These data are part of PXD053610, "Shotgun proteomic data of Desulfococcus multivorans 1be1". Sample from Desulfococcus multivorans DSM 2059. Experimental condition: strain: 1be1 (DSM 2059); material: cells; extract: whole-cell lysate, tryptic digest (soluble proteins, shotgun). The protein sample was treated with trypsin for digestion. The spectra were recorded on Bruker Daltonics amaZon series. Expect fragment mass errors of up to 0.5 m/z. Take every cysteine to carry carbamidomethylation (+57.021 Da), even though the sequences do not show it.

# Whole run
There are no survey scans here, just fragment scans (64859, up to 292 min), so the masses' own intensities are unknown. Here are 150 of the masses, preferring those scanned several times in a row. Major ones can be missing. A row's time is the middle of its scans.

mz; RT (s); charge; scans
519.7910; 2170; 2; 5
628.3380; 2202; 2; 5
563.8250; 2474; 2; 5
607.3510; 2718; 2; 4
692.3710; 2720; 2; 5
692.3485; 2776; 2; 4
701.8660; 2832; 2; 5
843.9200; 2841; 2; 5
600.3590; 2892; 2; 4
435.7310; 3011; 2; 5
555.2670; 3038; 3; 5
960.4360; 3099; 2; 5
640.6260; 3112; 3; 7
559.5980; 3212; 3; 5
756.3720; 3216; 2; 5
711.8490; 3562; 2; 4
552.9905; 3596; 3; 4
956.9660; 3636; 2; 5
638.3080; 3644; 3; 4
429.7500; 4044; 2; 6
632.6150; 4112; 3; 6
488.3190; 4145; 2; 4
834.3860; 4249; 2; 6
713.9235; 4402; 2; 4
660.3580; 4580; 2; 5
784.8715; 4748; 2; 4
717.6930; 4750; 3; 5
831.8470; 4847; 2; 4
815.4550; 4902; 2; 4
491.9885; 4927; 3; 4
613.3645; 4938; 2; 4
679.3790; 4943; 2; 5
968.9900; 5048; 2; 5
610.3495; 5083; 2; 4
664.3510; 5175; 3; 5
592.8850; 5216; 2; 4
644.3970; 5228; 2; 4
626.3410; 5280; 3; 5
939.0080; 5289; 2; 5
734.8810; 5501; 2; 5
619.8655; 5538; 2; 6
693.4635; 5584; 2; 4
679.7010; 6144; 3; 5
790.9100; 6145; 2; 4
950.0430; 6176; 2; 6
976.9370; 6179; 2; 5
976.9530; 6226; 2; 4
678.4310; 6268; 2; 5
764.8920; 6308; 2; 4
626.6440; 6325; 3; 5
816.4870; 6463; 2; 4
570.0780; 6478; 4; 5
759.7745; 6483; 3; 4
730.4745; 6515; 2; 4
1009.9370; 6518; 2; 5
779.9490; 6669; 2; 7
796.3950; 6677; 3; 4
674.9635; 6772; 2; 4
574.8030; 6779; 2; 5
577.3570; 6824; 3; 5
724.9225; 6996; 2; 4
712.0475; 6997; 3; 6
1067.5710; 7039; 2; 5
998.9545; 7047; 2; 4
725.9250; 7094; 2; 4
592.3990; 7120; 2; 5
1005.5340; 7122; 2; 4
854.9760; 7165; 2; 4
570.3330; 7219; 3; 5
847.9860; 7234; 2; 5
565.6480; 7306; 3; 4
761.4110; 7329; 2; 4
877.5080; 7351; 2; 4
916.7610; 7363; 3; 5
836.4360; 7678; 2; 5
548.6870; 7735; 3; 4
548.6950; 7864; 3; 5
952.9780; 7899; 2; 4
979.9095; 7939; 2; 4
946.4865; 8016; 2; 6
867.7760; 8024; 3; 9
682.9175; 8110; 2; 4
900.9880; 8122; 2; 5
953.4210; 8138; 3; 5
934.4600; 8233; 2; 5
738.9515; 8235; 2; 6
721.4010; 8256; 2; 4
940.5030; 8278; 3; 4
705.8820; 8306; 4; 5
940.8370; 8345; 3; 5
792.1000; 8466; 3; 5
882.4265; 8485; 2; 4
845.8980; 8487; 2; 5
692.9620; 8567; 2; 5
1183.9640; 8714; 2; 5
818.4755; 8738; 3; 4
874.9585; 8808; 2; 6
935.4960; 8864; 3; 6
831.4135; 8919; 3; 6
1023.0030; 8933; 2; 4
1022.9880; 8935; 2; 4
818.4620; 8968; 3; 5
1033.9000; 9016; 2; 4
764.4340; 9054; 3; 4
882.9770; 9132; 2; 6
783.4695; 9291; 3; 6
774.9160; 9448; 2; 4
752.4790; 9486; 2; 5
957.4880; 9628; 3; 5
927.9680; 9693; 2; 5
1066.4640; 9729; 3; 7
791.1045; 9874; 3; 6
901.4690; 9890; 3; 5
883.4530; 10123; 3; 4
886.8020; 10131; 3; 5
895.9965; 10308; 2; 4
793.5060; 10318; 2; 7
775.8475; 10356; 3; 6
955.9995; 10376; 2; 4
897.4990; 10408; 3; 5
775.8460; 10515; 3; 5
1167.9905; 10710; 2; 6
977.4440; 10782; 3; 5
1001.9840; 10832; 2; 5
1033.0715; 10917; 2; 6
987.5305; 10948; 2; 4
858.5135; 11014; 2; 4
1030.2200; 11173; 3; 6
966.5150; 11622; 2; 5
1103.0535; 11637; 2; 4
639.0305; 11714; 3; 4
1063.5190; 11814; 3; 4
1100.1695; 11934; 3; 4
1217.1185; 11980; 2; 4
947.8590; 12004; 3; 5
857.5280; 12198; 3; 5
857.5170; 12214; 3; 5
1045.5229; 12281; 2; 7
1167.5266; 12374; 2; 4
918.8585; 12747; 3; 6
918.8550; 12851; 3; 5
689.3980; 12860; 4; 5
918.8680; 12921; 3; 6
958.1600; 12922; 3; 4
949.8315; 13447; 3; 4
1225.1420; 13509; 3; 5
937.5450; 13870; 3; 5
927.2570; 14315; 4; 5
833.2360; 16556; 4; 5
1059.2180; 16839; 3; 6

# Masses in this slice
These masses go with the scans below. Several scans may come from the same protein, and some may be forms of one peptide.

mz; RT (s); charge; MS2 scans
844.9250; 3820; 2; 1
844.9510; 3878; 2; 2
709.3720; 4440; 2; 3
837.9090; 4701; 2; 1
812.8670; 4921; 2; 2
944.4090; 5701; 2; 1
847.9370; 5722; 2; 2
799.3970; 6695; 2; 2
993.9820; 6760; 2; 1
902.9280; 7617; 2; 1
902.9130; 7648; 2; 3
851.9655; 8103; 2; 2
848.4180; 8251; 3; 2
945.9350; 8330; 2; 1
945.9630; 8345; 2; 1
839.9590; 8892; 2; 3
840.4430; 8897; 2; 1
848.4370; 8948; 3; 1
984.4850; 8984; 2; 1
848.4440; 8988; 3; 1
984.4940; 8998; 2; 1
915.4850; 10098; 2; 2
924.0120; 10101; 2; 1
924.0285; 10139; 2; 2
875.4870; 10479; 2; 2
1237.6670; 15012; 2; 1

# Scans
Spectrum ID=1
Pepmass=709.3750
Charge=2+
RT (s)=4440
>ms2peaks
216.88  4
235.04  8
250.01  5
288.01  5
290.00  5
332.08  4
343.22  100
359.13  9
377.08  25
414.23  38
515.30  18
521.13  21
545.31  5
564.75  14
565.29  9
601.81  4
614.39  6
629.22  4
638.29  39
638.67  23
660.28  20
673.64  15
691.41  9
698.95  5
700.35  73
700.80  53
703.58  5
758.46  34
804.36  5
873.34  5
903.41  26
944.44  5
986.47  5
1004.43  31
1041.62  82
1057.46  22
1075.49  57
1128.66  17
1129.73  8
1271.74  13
Ion assignments: y3 = 343.22, y4 = 414.23, y5 = 515.30, y6 = 614.39, y8 = 758.46, y9 = 873.34, y10 = 944.44, y11 = 1041.62, y11^2 = 521.13, y12 = 1128.66, y12^2 = 564.75, y13^2 = 638.29, y14^2 = 673.64, b3 = 290.00, b4 = 377.08, b6 = 545.31, b7 = 660.28, b9 = 804.36, b10 = 903.41, b11 = 1004.43, b12 = 1075.49, b14 = 1271.74, y13-H2O^2 = 629.22, b4-H2O = 359.13, b11-H2O = 986.47, b12-H2O = 1057.46, precursor-H2O^2 = 700.35, y12 iso1 = 1129.73
Top hit: AAFSPADGSVTAPVK
Reliability: 99%
Alternative assignments: n/a

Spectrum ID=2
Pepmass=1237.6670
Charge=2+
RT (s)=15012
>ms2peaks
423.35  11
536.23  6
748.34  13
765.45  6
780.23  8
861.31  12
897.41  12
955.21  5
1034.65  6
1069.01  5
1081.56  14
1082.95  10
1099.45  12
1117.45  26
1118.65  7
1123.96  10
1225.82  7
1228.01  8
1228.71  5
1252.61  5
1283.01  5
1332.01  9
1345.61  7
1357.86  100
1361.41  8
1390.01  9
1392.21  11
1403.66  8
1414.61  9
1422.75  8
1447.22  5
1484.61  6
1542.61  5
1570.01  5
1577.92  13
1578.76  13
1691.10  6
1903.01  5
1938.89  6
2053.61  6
Ion assignments: y3 = 423.35, y4 = 536.23, y9 = 1034.65, y12 = 1357.86, y14 = 1577.92, y15 = 1691.10, y20^2 = 1123.96, b8 = 897.41, b10 = 1117.45, b18 = 1938.89, b10-H2O = 1099.45, b13-H2O = 1422.75, precursor-H2O^2 = 1228.71, b10 iso1 = 1118.65, y14 iso1 = 1578.76
Top hit: DLSTYGFLGYPLLQAADIIIYK
Reliability: 90%
Alternative assignments: n/a

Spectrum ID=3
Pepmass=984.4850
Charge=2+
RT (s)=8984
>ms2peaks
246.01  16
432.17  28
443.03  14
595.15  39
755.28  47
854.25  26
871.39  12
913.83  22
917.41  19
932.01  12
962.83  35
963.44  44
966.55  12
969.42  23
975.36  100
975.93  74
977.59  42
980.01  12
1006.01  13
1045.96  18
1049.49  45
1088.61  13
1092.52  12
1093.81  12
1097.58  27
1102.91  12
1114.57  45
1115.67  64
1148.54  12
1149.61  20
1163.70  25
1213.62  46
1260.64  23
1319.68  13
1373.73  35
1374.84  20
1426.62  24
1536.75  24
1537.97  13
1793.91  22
Ion assignments: y2 = 246.01, y4 = 432.17, y5 = 595.15, y7 = 871.39, y9 = 1114.57, y10 = 1213.62, y12 = 1426.62, b4 = 443.03, b7 = 755.28, b9 = 969.42, b10 = 1097.58, b11 = 1260.64, b12 = 1373.73, b13 = 1536.75, b16 = 1793.91, b8 or y7-NH3 = 854.25, precursor-H2O^2 = 975.36, b12 iso1 = 1374.84
Top hit: VVDEVNVVDQYIYDAAR
Reliability: 99%
Alternative assignments: n/a

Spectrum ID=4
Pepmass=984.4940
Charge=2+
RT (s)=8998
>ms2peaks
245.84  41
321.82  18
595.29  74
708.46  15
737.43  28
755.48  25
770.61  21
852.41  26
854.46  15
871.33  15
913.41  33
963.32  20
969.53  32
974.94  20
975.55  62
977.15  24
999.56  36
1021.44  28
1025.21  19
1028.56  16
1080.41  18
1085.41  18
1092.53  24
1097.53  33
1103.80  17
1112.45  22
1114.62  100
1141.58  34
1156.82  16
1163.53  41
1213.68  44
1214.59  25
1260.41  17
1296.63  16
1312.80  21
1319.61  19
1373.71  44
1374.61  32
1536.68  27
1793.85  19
The same precursor as scan 3 and at about the same time. Shared peaks include scan 3's b11, b12, b13, b16, y5, y7, y9 and y10.
Ion assignments: y5 = 595.29, y6 = 708.46, y7 = 871.33, y8 = 999.56, y9 = 1114.62, y10 = 1213.68, y11 = 1312.80, b7 = 755.48, b8 = 854.46, b9 = 969.53, b10 = 1097.53, b11 = 1260.41, b12 = 1373.71, b13 = 1536.68, b16 = 1793.85, b7-H2O = 737.43, b10-NH3 = 1080.41, precursor-H2O^2 = 975.55, y10 iso1 = 1214.59, b12 iso1 = 1374.61
Top hit: VVDEVNVVDQYIYDAAR
Reliability: 99%
Alternative assignments: n/a

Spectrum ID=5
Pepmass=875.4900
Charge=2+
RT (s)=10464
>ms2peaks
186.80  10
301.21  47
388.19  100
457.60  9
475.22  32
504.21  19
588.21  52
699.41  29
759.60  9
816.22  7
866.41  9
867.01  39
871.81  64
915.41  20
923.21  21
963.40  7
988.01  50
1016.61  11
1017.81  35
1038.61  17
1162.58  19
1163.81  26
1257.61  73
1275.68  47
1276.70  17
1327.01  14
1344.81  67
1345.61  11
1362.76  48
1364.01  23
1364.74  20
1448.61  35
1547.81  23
Ion assignments: y4 = 388.19, y5 = 475.22, y6 = 588.21, y9 = 915.41, y10 = 1016.61, y15 = 1547.81, b11 = 1162.58, b12 = 1275.68, b13 = 1362.76, b5-H2O = 504.21, b12-H2O = 1257.61, precursor-H2O^2 = 866.41, b12 iso1 = 1276.70
Top hit: TTFGDLVTDLVISPSGK
Reliability: 90%
Alternative assignments: n/a

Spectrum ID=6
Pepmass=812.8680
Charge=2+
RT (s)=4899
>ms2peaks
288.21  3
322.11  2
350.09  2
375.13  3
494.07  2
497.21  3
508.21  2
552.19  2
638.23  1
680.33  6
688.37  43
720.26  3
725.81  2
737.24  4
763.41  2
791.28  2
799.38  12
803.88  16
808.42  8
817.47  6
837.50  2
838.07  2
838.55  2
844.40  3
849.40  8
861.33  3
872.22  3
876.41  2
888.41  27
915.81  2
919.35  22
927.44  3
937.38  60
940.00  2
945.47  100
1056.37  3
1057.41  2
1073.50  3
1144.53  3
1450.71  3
Ion assignments: y3 = 375.13, y6 = 688.37, y7 = 817.47, y8 = 888.41, y9 = 945.47, y10 = 1073.50, y11 = 1144.53, b4 = 552.19, b5 = 680.33, b6 = 737.24, b7 = 808.42, b8 = 937.38, b13 = 1450.71, y7-H2O = 799.38, y9-H2O = 927.44, b6-NH3 = 720.26, b7-NH3 = 791.28, b8-H2O = 919.35, a2 = 322.11, precursor-H2O^2 = 803.88
Top hit: YWMAQGAEPTDTVR
Reliability: 99%
Alternative assignments: n/a

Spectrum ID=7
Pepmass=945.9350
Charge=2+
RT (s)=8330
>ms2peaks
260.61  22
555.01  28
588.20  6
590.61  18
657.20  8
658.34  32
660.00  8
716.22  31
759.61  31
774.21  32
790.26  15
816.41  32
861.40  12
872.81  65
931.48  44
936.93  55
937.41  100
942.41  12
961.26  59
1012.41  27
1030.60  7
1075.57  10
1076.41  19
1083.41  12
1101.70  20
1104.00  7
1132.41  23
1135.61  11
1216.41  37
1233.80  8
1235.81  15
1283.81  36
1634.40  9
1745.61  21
Ion assignments: y5 = 658.34, y6 = 759.61, y7 = 816.41, y8 = 931.48, y9 = 1030.60, y10 = 1101.70, b7 = 790.26, b8 = 861.40, b10 = 1075.57, b11 = 1132.41, b12 = 1233.80, y9-H2O = 1012.41, b9-H2O = 942.41, precursor-H2O^2 = 936.93
Top hit: DSNLCTVAVDGTPWDIK
Reliability: 99%
Alternative assignments: n/a

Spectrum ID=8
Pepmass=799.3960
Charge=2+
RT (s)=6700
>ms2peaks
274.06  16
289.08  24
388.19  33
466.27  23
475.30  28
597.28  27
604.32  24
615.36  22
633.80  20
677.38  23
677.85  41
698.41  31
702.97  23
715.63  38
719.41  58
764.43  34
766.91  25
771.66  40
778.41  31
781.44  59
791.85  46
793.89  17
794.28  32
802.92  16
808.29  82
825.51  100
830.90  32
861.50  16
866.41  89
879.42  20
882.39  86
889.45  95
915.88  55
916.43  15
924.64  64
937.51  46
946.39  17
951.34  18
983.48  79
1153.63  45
Ion assignments: y2 = 289.08, y3 = 388.19, y4 = 475.30, y5 = 604.32, y6 = 719.41, y7 = 882.39, y8 = 983.48, y10 = 1153.63, y11^2 = 633.80, y12^2 = 677.38, b6 = 615.36, b8 = 879.42, b6-H2O = 597.28, b7-H2O = 698.41, b8-H2O = 861.50
Top hit: LMSLGLTYDESVNR
Reliability: 99%
Alternative assignments: n/a

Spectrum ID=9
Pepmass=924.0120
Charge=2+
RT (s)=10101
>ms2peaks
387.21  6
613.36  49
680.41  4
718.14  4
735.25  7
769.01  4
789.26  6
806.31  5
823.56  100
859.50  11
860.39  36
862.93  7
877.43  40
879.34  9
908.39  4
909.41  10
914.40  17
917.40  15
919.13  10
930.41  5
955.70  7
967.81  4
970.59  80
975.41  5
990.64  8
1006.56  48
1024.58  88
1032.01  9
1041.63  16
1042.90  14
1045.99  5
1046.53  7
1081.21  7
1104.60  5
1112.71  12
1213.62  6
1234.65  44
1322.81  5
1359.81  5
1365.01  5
Ion assignments: y3 = 387.21, y5 = 613.36, y7 = 823.56, y8 = 970.59, y9 = 1041.63, y10 = 1112.71, b7 = 735.25, b8 = 806.31, b9 = 877.43, b10 = 1024.58, b12 = 1234.65, b8-NH3 = 789.26, b9-H2O = 859.50, b9-NH3 = 860.39, b10-H2O = 1006.56, b11-NH3 = 1104.60
Top hit: SNTLGYVAAFPIPEVIR
Reliability: 90%
Alternative assignments: n/a

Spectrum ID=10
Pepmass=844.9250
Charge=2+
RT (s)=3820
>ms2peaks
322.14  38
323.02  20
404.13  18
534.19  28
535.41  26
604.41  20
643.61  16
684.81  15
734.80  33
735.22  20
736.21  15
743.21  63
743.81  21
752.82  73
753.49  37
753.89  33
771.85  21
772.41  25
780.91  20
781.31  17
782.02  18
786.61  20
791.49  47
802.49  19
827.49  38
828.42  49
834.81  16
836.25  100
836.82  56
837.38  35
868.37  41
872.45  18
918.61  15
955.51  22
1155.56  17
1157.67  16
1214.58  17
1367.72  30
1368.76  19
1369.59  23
Ion assignments: y4 = 404.13, y6 = 604.41, y9 = 955.51, y11 = 1155.56, y13 = 1367.72, y13^2 = 684.81, y14^2 = 752.82, b3 = 322.14, b5 = 534.19, b11 = 1214.58, b12^2 = 643.61, b15^2 = 771.85, precursor-H2O^2 = 836.25, precursor-NH3^2 = 836.82, y13 iso1 = 1368.76
Top hit: ALHPDAELTHEASIGK
Reliability: 99%
Alternative assignments: n/a

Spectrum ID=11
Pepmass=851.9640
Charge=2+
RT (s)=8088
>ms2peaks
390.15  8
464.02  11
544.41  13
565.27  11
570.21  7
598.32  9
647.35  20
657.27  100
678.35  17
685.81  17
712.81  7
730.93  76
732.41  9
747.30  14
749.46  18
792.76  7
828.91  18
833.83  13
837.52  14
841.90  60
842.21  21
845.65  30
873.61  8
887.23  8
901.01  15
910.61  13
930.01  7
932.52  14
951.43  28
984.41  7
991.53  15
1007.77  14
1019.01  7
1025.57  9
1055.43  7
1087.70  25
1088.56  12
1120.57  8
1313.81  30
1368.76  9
Ion assignments: y4 = 464.02, y5 = 565.27, y6 = 678.35, y10 = 1087.70, y10^2 = 544.41, y12 = 1313.81, y12^2 = 657.27, y13^2 = 730.93, b3 = 390.15, b9 = 1025.57, b12 = 1368.76, b5-H2O = 598.32, b10-H2O = 1120.57, y10 iso1 = 1088.56
Top hit: EIFPEPQAILTETSK
Reliability: 98%
Alternative assignments: n/a

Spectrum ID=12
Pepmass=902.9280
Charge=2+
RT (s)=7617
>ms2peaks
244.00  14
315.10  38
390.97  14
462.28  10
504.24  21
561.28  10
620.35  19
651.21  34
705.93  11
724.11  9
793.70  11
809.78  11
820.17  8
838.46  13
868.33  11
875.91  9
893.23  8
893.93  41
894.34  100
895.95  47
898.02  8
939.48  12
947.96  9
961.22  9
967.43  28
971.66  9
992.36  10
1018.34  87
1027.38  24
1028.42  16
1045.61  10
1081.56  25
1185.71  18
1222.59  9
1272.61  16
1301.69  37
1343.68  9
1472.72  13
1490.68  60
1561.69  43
Ion assignments: y3 = 315.10, y4 = 462.28, y6 = 620.35, y9 = 967.43, y10 = 1081.56, y12 = 1301.69, y12^2 = 651.21, b5 = 504.24, b6 = 561.28, b8 = 838.46, b9 = 939.48, b12 = 1272.61, b13 = 1343.68, b14 = 1490.68, b15 = 1561.69, b14-H2O = 1472.72, precursor-H2O^2 = 894.34
Top hit: GVYAIGYNTDMSAFAPK
Reliability: 99%
Alternative assignments: n/a

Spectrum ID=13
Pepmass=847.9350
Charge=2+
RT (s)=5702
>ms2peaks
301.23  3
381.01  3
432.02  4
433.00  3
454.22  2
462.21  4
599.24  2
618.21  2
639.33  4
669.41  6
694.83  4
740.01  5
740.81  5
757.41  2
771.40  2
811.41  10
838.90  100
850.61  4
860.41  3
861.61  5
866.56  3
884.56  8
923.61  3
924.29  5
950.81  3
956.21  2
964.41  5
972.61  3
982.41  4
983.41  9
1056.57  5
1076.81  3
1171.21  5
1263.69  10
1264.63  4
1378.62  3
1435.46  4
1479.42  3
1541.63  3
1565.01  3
Ion assignments: y4 = 462.21, y5 = 599.24, y7 = 811.41, b10 = 983.41, b4-H2O = 381.01, precursor-H2O^2 = 838.90
Top hit: ETPAVDAAEVIHSDIK
Reliability: 55%
Alternative assignments: something unlisted [45%]

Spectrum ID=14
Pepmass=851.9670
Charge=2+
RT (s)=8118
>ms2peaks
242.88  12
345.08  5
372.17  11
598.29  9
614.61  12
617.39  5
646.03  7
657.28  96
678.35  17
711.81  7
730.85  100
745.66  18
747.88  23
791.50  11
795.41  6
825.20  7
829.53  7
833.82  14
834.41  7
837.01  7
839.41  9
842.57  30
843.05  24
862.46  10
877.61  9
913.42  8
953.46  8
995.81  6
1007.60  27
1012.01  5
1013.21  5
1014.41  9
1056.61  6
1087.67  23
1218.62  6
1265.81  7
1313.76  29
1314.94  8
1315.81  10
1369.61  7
Same precursor as scan 11 and at about the same time. Recurring here: scan 11's y6, y10, y12, y12^2 and y13^2.
Ion assignments: y6 = 678.35, y7 = 791.50, y8 = 862.46, y10 = 1087.67, y12 = 1313.76, y12^2 = 657.28, y13^2 = 730.85, b3-H2O = 372.17, b5-H2O = 598.29, b9-H2O = 1007.60, precursor-H2O^2 = 842.57, y12 iso1 = 1314.94
Top hit: EIFPEPQAILTETSK
Reliability: 90%
Alternative assignments: n/a

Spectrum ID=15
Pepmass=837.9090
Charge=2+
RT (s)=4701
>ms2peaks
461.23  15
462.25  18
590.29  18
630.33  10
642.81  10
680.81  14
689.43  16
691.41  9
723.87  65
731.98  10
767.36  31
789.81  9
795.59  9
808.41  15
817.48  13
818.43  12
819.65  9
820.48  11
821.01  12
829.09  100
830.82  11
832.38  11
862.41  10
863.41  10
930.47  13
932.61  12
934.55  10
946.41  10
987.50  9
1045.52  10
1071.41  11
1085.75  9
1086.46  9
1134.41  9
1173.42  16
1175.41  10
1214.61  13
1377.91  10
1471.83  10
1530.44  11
Ion assignments: y5 = 461.23, y6 = 590.29, y7 = 689.43, y8 = 817.48, y9 = 930.47, y10 = 1045.52, y13^2 = 680.81, y14^2 = 723.87, b6 = 630.33, b11 = 1214.61, y12-H2O^2 = 642.81, precursor-H2O^2 = 829.09
Top hit: LDSGEQDLQVEGSIGK
Reliability: 99%
Alternative assignments: n/a

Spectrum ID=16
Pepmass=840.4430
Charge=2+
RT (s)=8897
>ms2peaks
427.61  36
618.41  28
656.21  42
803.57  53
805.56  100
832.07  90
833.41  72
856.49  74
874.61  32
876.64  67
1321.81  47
Ion assignments: y7 = 805.56, y8 = 876.64, b8 = 803.57, b9 = 874.61, b9-H2O = 856.49
Top hit: AELIAGTFAPFSGELR as its M+1 isotope
Reliability: 90%
Alternative assignments: n/a

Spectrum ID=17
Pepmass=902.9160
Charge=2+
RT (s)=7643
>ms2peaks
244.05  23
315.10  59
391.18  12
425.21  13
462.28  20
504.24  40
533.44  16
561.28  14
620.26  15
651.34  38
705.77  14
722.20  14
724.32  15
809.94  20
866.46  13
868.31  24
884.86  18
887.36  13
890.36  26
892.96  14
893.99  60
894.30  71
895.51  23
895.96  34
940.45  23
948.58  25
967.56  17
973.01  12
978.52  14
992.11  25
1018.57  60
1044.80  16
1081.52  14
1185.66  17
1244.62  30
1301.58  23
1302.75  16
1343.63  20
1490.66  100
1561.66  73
The same precursor as scan 12 and at about the same time. The peaks in common include that scan's b15, y3, y4, y6, y9, y10, y12 and y12^2.
Ion assignments: y2 = 244.05, y3 = 315.10, y4 = 462.28, y6 = 620.26, y8 = 866.46, y9 = 967.56, y10 = 1081.52, y11 = 1244.62, y12 = 1301.58, y12^2 = 651.34, b4 = 391.18, b5 = 504.24, b6 = 561.28, b7 = 724.32, b11 = 1185.66, b13 = 1343.63, b14 = 1490.66, b15 = 1561.66, y5 or a6 = 533.44, precursor-H2O^2 = 894.30, y12 iso1 = 1302.75
Top hit: GVYAIGYNTDMSAFAPK
Reliability: 99%
Alternative assignments: n/a

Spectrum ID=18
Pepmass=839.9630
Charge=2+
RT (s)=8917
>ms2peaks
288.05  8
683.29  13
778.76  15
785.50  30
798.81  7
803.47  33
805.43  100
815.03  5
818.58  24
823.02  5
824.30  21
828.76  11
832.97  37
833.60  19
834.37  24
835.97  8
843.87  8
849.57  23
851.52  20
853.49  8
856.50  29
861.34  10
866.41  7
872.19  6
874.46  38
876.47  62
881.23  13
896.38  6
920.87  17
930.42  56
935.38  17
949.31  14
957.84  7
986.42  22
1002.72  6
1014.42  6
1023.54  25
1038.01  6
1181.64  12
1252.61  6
Ion assignments: y7 = 805.43, y8 = 876.47, y9 = 1023.54, y11 = 1181.64, y12 = 1252.61, y13^2 = 683.29, b8 = 803.47, b9 = 874.46, b8-H2O = 785.50, b9-H2O = 856.50
Top hit: AELIAGTFAPFSGELR
Reliability: 90%
Alternative assignments: n/a

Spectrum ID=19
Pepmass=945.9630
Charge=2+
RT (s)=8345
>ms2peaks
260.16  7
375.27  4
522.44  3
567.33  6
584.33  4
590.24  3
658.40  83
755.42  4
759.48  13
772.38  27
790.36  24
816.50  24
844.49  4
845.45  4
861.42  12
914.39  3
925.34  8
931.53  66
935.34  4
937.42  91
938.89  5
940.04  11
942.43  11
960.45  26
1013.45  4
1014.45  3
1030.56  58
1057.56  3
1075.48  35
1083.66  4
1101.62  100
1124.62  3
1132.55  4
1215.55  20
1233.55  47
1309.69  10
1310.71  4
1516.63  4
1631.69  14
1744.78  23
Same precursor as scan 7 and at about the same time. Shared peaks include scan 7's b11, b12, y5, y6, y7, y8, y9 and y10.
Ion assignments: y2 = 260.16, y3 = 375.27, y5 = 658.40, y6 = 759.48, y7 = 816.50, y8 = 931.53, y9 = 1030.56, y10 = 1101.62, b5 = 590.24, b7 = 790.36, b8 = 861.42, b9 = 960.45, b10 = 1075.48, b11 = 1132.55, b12 = 1233.55, b14 = 1516.63, b15 = 1631.69, b16 = 1744.78, y8-NH3 = 914.39, y9-NH3 = 1013.45, y10-H2O = 1083.66, b7-H2O = 772.38, b8-NH3 = 844.49, b9-H2O = 942.43, b10-H2O = 1057.56, b12-H2O = 1215.55, precursor-H2O^2 = 937.42, y9-NH3 iso1 = 1014.45
Top hit: DSNLCTVAVDGTPWDIK
Reliability: 99%
Alternative assignments: n/a

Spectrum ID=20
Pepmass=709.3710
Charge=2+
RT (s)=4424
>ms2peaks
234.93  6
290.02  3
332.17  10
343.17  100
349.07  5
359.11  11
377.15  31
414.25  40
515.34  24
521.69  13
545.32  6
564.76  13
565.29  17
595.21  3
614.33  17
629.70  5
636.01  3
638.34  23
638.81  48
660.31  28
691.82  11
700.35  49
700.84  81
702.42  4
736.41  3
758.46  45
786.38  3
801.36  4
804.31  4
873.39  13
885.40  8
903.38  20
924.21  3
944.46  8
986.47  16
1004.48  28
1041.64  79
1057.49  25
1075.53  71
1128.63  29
The same precursor as scan 1 and at about the same time. Shared peaks include scan 1's y4, y5, y6, y8, y9, y10, y11 and y12.
Ion assignments: y3 = 343.17, y4 = 414.25, y5 = 515.34, y6 = 614.33, y8 = 758.46, y9 = 873.39, y10 = 944.46, y11 = 1041.64, y11^2 = 521.69, y12 = 1128.63, y12^2 = 565.29, y13^2 = 638.81, b3 = 290.02, b4 = 377.15, b6 = 545.32, b7 = 660.31, b9 = 804.31, b10 = 903.38, b11 = 1004.48, b12 = 1075.53, b4-H2O = 359.11, b9-H2O = 786.38, b10-H2O = 885.40, b11-H2O = 986.47, b12-H2O = 1057.49, a4 = 349.07, precursor-H2O^2 = 700.84
Top hit: AAFSPADGSVTAPVK
Reliability: 99%
Alternative assignments: n/a

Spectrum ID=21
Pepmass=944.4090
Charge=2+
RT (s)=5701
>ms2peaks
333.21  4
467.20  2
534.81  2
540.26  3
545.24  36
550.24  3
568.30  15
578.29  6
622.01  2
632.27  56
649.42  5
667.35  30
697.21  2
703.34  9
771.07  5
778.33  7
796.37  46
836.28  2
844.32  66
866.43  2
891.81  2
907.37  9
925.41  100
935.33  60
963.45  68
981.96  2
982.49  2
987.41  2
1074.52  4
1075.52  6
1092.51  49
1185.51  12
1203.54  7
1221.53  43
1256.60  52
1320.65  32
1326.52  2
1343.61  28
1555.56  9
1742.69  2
Ion assignments: y3 = 333.21, y5 = 545.24, y6 = 632.27, y7 = 703.34, y8 = 866.43, y9 = 963.45, y10 = 1092.51, y11 = 1221.53, y12 = 1320.65, y14^2 = 771.07, y15^2 = 844.32, b5 = 568.30, b6 = 667.35, b7 = 796.37, b8 = 925.41, b10 = 1185.51, b11 = 1256.60, b12 = 1343.61, b14 = 1555.56, y10-H2O = 1074.52, y10-NH3 = 1075.52, y11-H2O = 1203.54, b5-H2O = 550.24, b6-H2O = 649.42, b7-H2O = 778.33, b8-H2O = 907.37, b12-NH3 = 1326.52, a5 = 540.26, precursor-H2O^2 = 935.33
Top hit: AEFGYVEEPYASPDGEK
Reliability: 99%
Alternative assignments: n/a

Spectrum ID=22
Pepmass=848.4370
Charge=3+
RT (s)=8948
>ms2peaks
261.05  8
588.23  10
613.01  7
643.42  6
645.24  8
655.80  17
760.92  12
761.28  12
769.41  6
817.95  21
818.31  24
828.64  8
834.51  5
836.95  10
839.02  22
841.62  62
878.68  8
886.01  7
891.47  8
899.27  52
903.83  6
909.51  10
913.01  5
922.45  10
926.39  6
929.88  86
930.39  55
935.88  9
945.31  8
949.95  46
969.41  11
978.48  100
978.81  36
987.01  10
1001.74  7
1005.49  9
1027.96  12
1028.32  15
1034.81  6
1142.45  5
Ion assignments: y8 = 930.39, y12^2 = 655.80, y14^2 = 760.92, y15^2 = 818.31, y16^2 = 899.27, y17^2 = 949.95, y19^2 = 1028.32, y21^2 = 1142.45, b2 = 261.05, b6 = 645.24, b8 = 909.51, b19^2 = 1034.81, b8-H2O = 891.47, b9-H2O = 1005.49, y5 or b5 = 588.23, b18-H2O^2 or y18-H2O^2 = 969.41, y18^2 or b18^2 = 978.48
Top hit: FLEVVGTYNPLPDPAEVNLKGDR
Reliability: 90%
Alternative assignments: n/a

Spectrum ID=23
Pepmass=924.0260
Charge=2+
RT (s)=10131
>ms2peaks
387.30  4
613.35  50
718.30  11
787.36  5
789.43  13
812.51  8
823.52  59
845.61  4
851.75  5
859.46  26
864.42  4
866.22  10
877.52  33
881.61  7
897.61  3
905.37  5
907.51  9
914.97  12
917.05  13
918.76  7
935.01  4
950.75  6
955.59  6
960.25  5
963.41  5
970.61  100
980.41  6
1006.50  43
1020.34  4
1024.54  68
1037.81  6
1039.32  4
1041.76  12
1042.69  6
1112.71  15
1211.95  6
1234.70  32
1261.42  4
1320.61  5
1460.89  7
The same precursor as scan 9. The peaks in common include that scan's b10, b12, y3, y5, y7, y8, y9 and y10.
Ion assignments: y3 = 387.30, y5 = 613.35, y7 = 823.52, y8 = 970.61, y9 = 1041.76, y10 = 1112.71, b9 = 877.52, b10 = 1024.54, b12 = 1234.70, b14 = 1460.89, b7-NH3 = 718.30, b8-NH3 = 789.43, b9-H2O = 859.46, b10-H2O = 1006.50, precursor-H2O^2 = 914.97, y9 iso1 = 1042.69
Top hit: SNTLGYVAAFPIPEVIR
Reliability: 90%
Alternative assignments: n/a

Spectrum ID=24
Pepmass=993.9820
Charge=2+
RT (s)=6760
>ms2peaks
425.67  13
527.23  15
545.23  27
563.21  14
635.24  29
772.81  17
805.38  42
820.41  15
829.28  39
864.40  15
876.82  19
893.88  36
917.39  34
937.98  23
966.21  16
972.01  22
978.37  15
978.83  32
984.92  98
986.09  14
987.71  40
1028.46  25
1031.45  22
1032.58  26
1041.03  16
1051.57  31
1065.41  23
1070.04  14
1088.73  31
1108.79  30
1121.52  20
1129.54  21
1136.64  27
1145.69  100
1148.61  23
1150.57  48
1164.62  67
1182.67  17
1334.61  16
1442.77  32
Ion assignments: y5 = 635.24, y7 = 805.38, y9 = 1031.45, y10 = 1088.73, y11 = 1145.69, y14 = 1442.77, y15^2 = 772.81, y16^2 = 829.28, y17^2 = 893.88, b5 = 545.23, b12 = 1182.67, y16-H2O^2 = 820.41, b5-H2O = 527.23, b11-H2O = 1051.57, b12-H2O = 1164.62, b14-H2O = 1334.61, precursor-H2O^2 = 984.92
Top hit: SLENTPEAGGLIGLDEESR
Reliability: 99%
Alternative assignments: n/a

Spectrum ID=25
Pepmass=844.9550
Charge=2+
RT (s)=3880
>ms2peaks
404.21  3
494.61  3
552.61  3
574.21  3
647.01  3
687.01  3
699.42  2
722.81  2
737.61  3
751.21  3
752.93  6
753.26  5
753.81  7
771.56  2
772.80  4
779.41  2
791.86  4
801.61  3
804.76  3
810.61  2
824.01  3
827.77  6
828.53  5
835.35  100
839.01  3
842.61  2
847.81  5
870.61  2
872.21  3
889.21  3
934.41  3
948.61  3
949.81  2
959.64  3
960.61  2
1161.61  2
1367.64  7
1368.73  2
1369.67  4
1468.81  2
Same precursor as scan 10. Shared peaks include that scan's y4, y13 and y14^2.
Ion assignments: y4 = 404.21, y8 = 842.61, y13 = 1367.64, y14^2 = 752.93, b9 = 948.61, y13 iso1 = 1368.73
Top hit: ALHPDAELTHEASIGK
Reliability: 90%
Alternative assignments: n/a

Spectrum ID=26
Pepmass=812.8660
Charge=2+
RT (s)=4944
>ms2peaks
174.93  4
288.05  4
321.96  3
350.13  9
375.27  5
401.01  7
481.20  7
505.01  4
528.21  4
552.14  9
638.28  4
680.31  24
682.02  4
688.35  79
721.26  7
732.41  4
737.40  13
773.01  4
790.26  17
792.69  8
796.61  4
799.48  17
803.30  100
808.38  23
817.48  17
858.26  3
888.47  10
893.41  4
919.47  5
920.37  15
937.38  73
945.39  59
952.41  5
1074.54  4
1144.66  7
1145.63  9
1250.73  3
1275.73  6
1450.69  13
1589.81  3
Same precursor as scan 6. Recurring here: scan 6's b8, b13, y3, y6, y7, y8, y9 and y11.
Ion assignments: y3 = 375.27, y6 = 688.35, y7 = 817.48, y8 = 888.47, y9 = 945.39, y11 = 1144.66, y12 = 1275.73, y12^2 = 638.28, b2 = 350.13, b3 = 481.20, b4 = 552.14, b5 = 680.31, b6 = 737.40, b7 = 808.38, b8 = 937.38, b11 = 1250.73, b13 = 1450.69, y7-H2O = 799.48, y10-H2O^2 = 528.21, b7-H2O = 790.26, b8-H2O = 919.47, b8-NH3 = 920.37
Top hit: YWMAQGAEPTDTVR
Reliability: 99%
Alternative assignments: n/a

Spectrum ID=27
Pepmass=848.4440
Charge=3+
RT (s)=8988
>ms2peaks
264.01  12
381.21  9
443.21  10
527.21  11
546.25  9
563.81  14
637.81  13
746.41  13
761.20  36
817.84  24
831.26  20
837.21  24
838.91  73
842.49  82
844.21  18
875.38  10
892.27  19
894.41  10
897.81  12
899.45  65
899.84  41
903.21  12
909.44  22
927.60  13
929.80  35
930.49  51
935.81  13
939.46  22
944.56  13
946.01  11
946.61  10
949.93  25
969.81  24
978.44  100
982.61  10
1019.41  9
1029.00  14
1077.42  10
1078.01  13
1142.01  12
The same precursor as scan 22. The peaks in common include scan 22's b8, y8, y14^2, y15^2, y16^2, y17^2 and y21^2.
Ion assignments: y8 = 930.49, y14^2 = 761.20, y15^2 = 817.84, y16^2 = 899.45, y17^2 = 949.93, y20^2 = 1078.01, y21^2 = 1142.01, b7 = 746.41, b8 = 909.44, y18^2 or b18^2 = 978.44, precursor-H2O^3 = 842.49
Top hit: FLEVVGTYNPLPDPAEVNLKGDR
Reliability: 90%
Alternative assignments: n/a

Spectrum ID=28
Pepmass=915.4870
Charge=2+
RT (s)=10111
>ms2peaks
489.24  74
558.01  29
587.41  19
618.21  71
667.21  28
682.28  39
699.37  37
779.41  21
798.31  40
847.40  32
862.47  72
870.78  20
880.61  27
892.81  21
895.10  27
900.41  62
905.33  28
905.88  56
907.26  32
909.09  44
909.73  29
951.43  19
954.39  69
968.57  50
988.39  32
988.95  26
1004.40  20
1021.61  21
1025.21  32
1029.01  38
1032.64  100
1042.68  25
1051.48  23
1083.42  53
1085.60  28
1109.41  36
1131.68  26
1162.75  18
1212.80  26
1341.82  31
Ion assignments: y4 = 489.24, y5 = 618.21, y7 = 862.47, y9 = 1032.64, y10 = 1131.68, b7 = 699.37, b8 = 798.31, b10 = 968.57, b12 = 1212.80, b13 = 1341.82, b7-NH3 = 682.28, b10-NH3 = 951.43
Top hit: LDGNDAIVGLMLESNLR
Reliability: 90%
Alternative assignments: n/a

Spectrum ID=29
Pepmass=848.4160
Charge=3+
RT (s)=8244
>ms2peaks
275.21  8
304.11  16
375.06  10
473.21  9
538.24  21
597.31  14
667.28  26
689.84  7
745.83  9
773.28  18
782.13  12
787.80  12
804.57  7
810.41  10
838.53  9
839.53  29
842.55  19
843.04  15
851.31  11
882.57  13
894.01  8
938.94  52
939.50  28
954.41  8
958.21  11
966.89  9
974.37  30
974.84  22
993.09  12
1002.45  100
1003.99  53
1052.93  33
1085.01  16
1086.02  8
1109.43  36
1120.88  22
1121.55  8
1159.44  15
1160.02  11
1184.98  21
Ion assignments: y2 = 304.11, y3 = 375.06, y4 = 538.24, y5 = 667.28, y7 = 851.31, y9 = 1109.43, y12^2 = 745.83, y16^2 = 974.37, y17^2 = 1002.45, y18^2 = 1052.93, y20^2 = 1159.44, b6 = 597.31, b16^2 = 882.57, b17^2 = 938.94, b18^2 = 1003.99, b19^2 = 1085.01, b20^2 = 1120.88, b21^2 = 1184.98, y20^3 or b14-H2O^2 = 773.28, precursor-H2O^3 = 842.55
Top hit: LLVITGPCSIHNEEEALEYAER
Reliability: 99%
Alternative assignments: n/a

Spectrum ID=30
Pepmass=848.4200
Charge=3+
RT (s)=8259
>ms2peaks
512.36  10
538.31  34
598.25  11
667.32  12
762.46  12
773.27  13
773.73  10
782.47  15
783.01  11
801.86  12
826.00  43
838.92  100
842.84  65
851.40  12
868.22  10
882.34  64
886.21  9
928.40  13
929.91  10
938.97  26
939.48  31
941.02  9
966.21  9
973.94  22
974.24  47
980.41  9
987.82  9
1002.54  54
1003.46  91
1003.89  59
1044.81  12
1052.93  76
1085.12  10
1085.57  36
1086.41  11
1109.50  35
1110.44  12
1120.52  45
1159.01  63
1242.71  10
Same precursor as scan 29 and at about the same time. Recurring here: that scan's y4, y5, y7, y9, y16^2, y17^2, y18^2 and y20^2.
Ion assignments: y4 = 538.31, y5 = 667.32, y7 = 851.40, y8 = 980.41, y9 = 1109.50, y13^2 = 801.86, y16^2 = 974.24, y17^2 = 1002.54, y18^2 = 1052.93, y20^2 = 1159.01, b14^2 = 782.47, b16^2 = 882.34, b17^2 = 938.97, b18^2 = 1003.46, b19^2 = 1085.12, b20^2 = 1120.52, y6-H2O = 762.46, a5 = 512.36, y20^3 or b14-H2O^2 = 773.27, precursor-H2O^3 = 842.84, y9 iso1 = 1110.44
Top hit: LLVITGPCSIHNEEEALEYAER
Reliability: 99%
Alternative assignments: n/a

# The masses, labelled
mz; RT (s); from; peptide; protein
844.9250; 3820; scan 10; ALHPDAELTHEASIGK; SufBD protein (S7U464)
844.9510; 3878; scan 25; ALHPDAELTHEASIGK; SufBD protein (S7U464)
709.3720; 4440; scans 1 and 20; AAFSPADGSVTAPVK; WD40-like beta Propeller containing protein (S7TTQ9)
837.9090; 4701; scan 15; LDSGEQDLQVEGSIGK; Acyl-CoA dehydrogenase domain-containing protein (S7TWT8)
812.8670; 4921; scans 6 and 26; YWMAQGAEPTDTVR; rpsP
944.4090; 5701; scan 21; AEFGYVEEPYASPDGEK; WD40-like beta Propeller containing protein (S7TTQ9)
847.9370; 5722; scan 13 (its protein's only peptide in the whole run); ETPAVDAAEVIHSDIK (uncertain); TGS domain-containing protein (S7UTP9), if the peptide is right (rests on one peptide)
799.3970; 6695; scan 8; LMSLGLTYDESVNR; SufBD protein (S7U464)
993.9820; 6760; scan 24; SLENTPEAGGLIGLDEESR; Acyl-CoA dehydrogenase domain-containing protein (S7TWT8)
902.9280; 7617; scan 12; GVYAIGYNTDMSAFAPK; Basic membrane lipoprotein (S7UU76)
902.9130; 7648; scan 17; GVYAIGYNTDMSAFAPK; Basic membrane lipoprotein (S7UU76)
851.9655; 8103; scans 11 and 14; EIFPEPQAILTETSK; Tryptophan--tRNA ligase (S7TLQ6)
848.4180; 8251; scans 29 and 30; LLVITGPCSIHNEEEALEYAER; Phospho-2-dehydro-3-deoxyheptonate aldolase (S7UKH8)
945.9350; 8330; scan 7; DSNLCTVAVDGTPWDIK; WD40-like beta Propeller containing protein (S7TTQ9)
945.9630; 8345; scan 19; DSNLCTVAVDGTPWDIK; WD40-like beta Propeller containing protein (S7TTQ9)
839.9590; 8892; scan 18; AELIAGTFAPFSGELR; Basic membrane lipoprotein (S7UU76)
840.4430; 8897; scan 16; AELIAGTFAPFSGELR as its M+1 isotope; Basic membrane lipoprotein (S7UU76)
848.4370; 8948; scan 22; FLEVVGTYNPLPDPAEVNLKGDR; rpsP
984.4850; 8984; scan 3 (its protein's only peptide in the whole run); VVDEVNVVDQYIYDAAR; DUF4878 domain-containing protein (S7UY67) (rests on one peptide)
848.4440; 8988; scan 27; FLEVVGTYNPLPDPAEVNLKGDR; rpsP
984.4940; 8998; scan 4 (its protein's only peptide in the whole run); VVDEVNVVDQYIYDAAR; DUF4878 domain-containing protein (S7UY67) (rests on one peptide)
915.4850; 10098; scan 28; LDGNDAIVGLMLESNLR; Phospho-2-dehydro-3-deoxyheptonate aldolase (S7UKH8)
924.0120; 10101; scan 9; SNTLGYVAAFPIPEVIR; Basic membrane lipoprotein (S7UU76)
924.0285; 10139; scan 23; SNTLGYVAAFPIPEVIR; Basic membrane lipoprotein (S7UU76)
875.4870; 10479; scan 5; TTFGDLVTDLVISPSGK; WD40-like beta Propeller containing protein (S7TTQ9)
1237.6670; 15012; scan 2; DLSTYGFLGYPLLQAADIIIYK; Tryptophan--tRNA ligase (S7TLQ6)

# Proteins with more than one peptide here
- Scans 1, 5, 7, 19, 20 and 21: 4 peptides of WD40-like beta Propeller containing protein (dsmv_0156, S7TTQ9). These scans cover residues 24-40, 235-249, 305-321 and 329-345 of its 425 residues.
- Scans 2, 11 and 14: 2 peptides of Tryptophan--tRNA ligase (dsmv_2861, S7TLQ6). These scans cover residues 123-144 and 174-188 of its 328 residues.
- Scans 6, 22, 26 and 27: 2 peptides of Small ribosomal subunit protein bS16 (rpsP, S7VA46). These scans cover residues 33-55 and 58-71 of its 83 residues.
- Scans 8, 10 and 25: 2 peptides of SufBD protein (dsmv_1165, S7U464). These scans cover residues 262-277 and 286-299 of its 306 residues.
- Scans 9, 12, 16, 17, 18 and 23: 3 peptides of Basic membrane lipoprotein (dsmv_0603, S7UU76). These scans cover residues 149-165, 229-245 and 307-322 of its 356 residues.
- Scans 15 and 24: 2 peptides of Acyl-CoA dehydrogenase domain-containing protein (dsmv_2218, S7TWT8). These scans cover residues 2-20 and 322-337 of its 555 residues.
- Scans 28, 29 and 30: 2 peptides of Phospho-2-dehydro-3-deoxyheptonate aldolase (dsmv_0805, S7UKH8). These scans cover residues 57-78 and 293-309 of its 374 residues.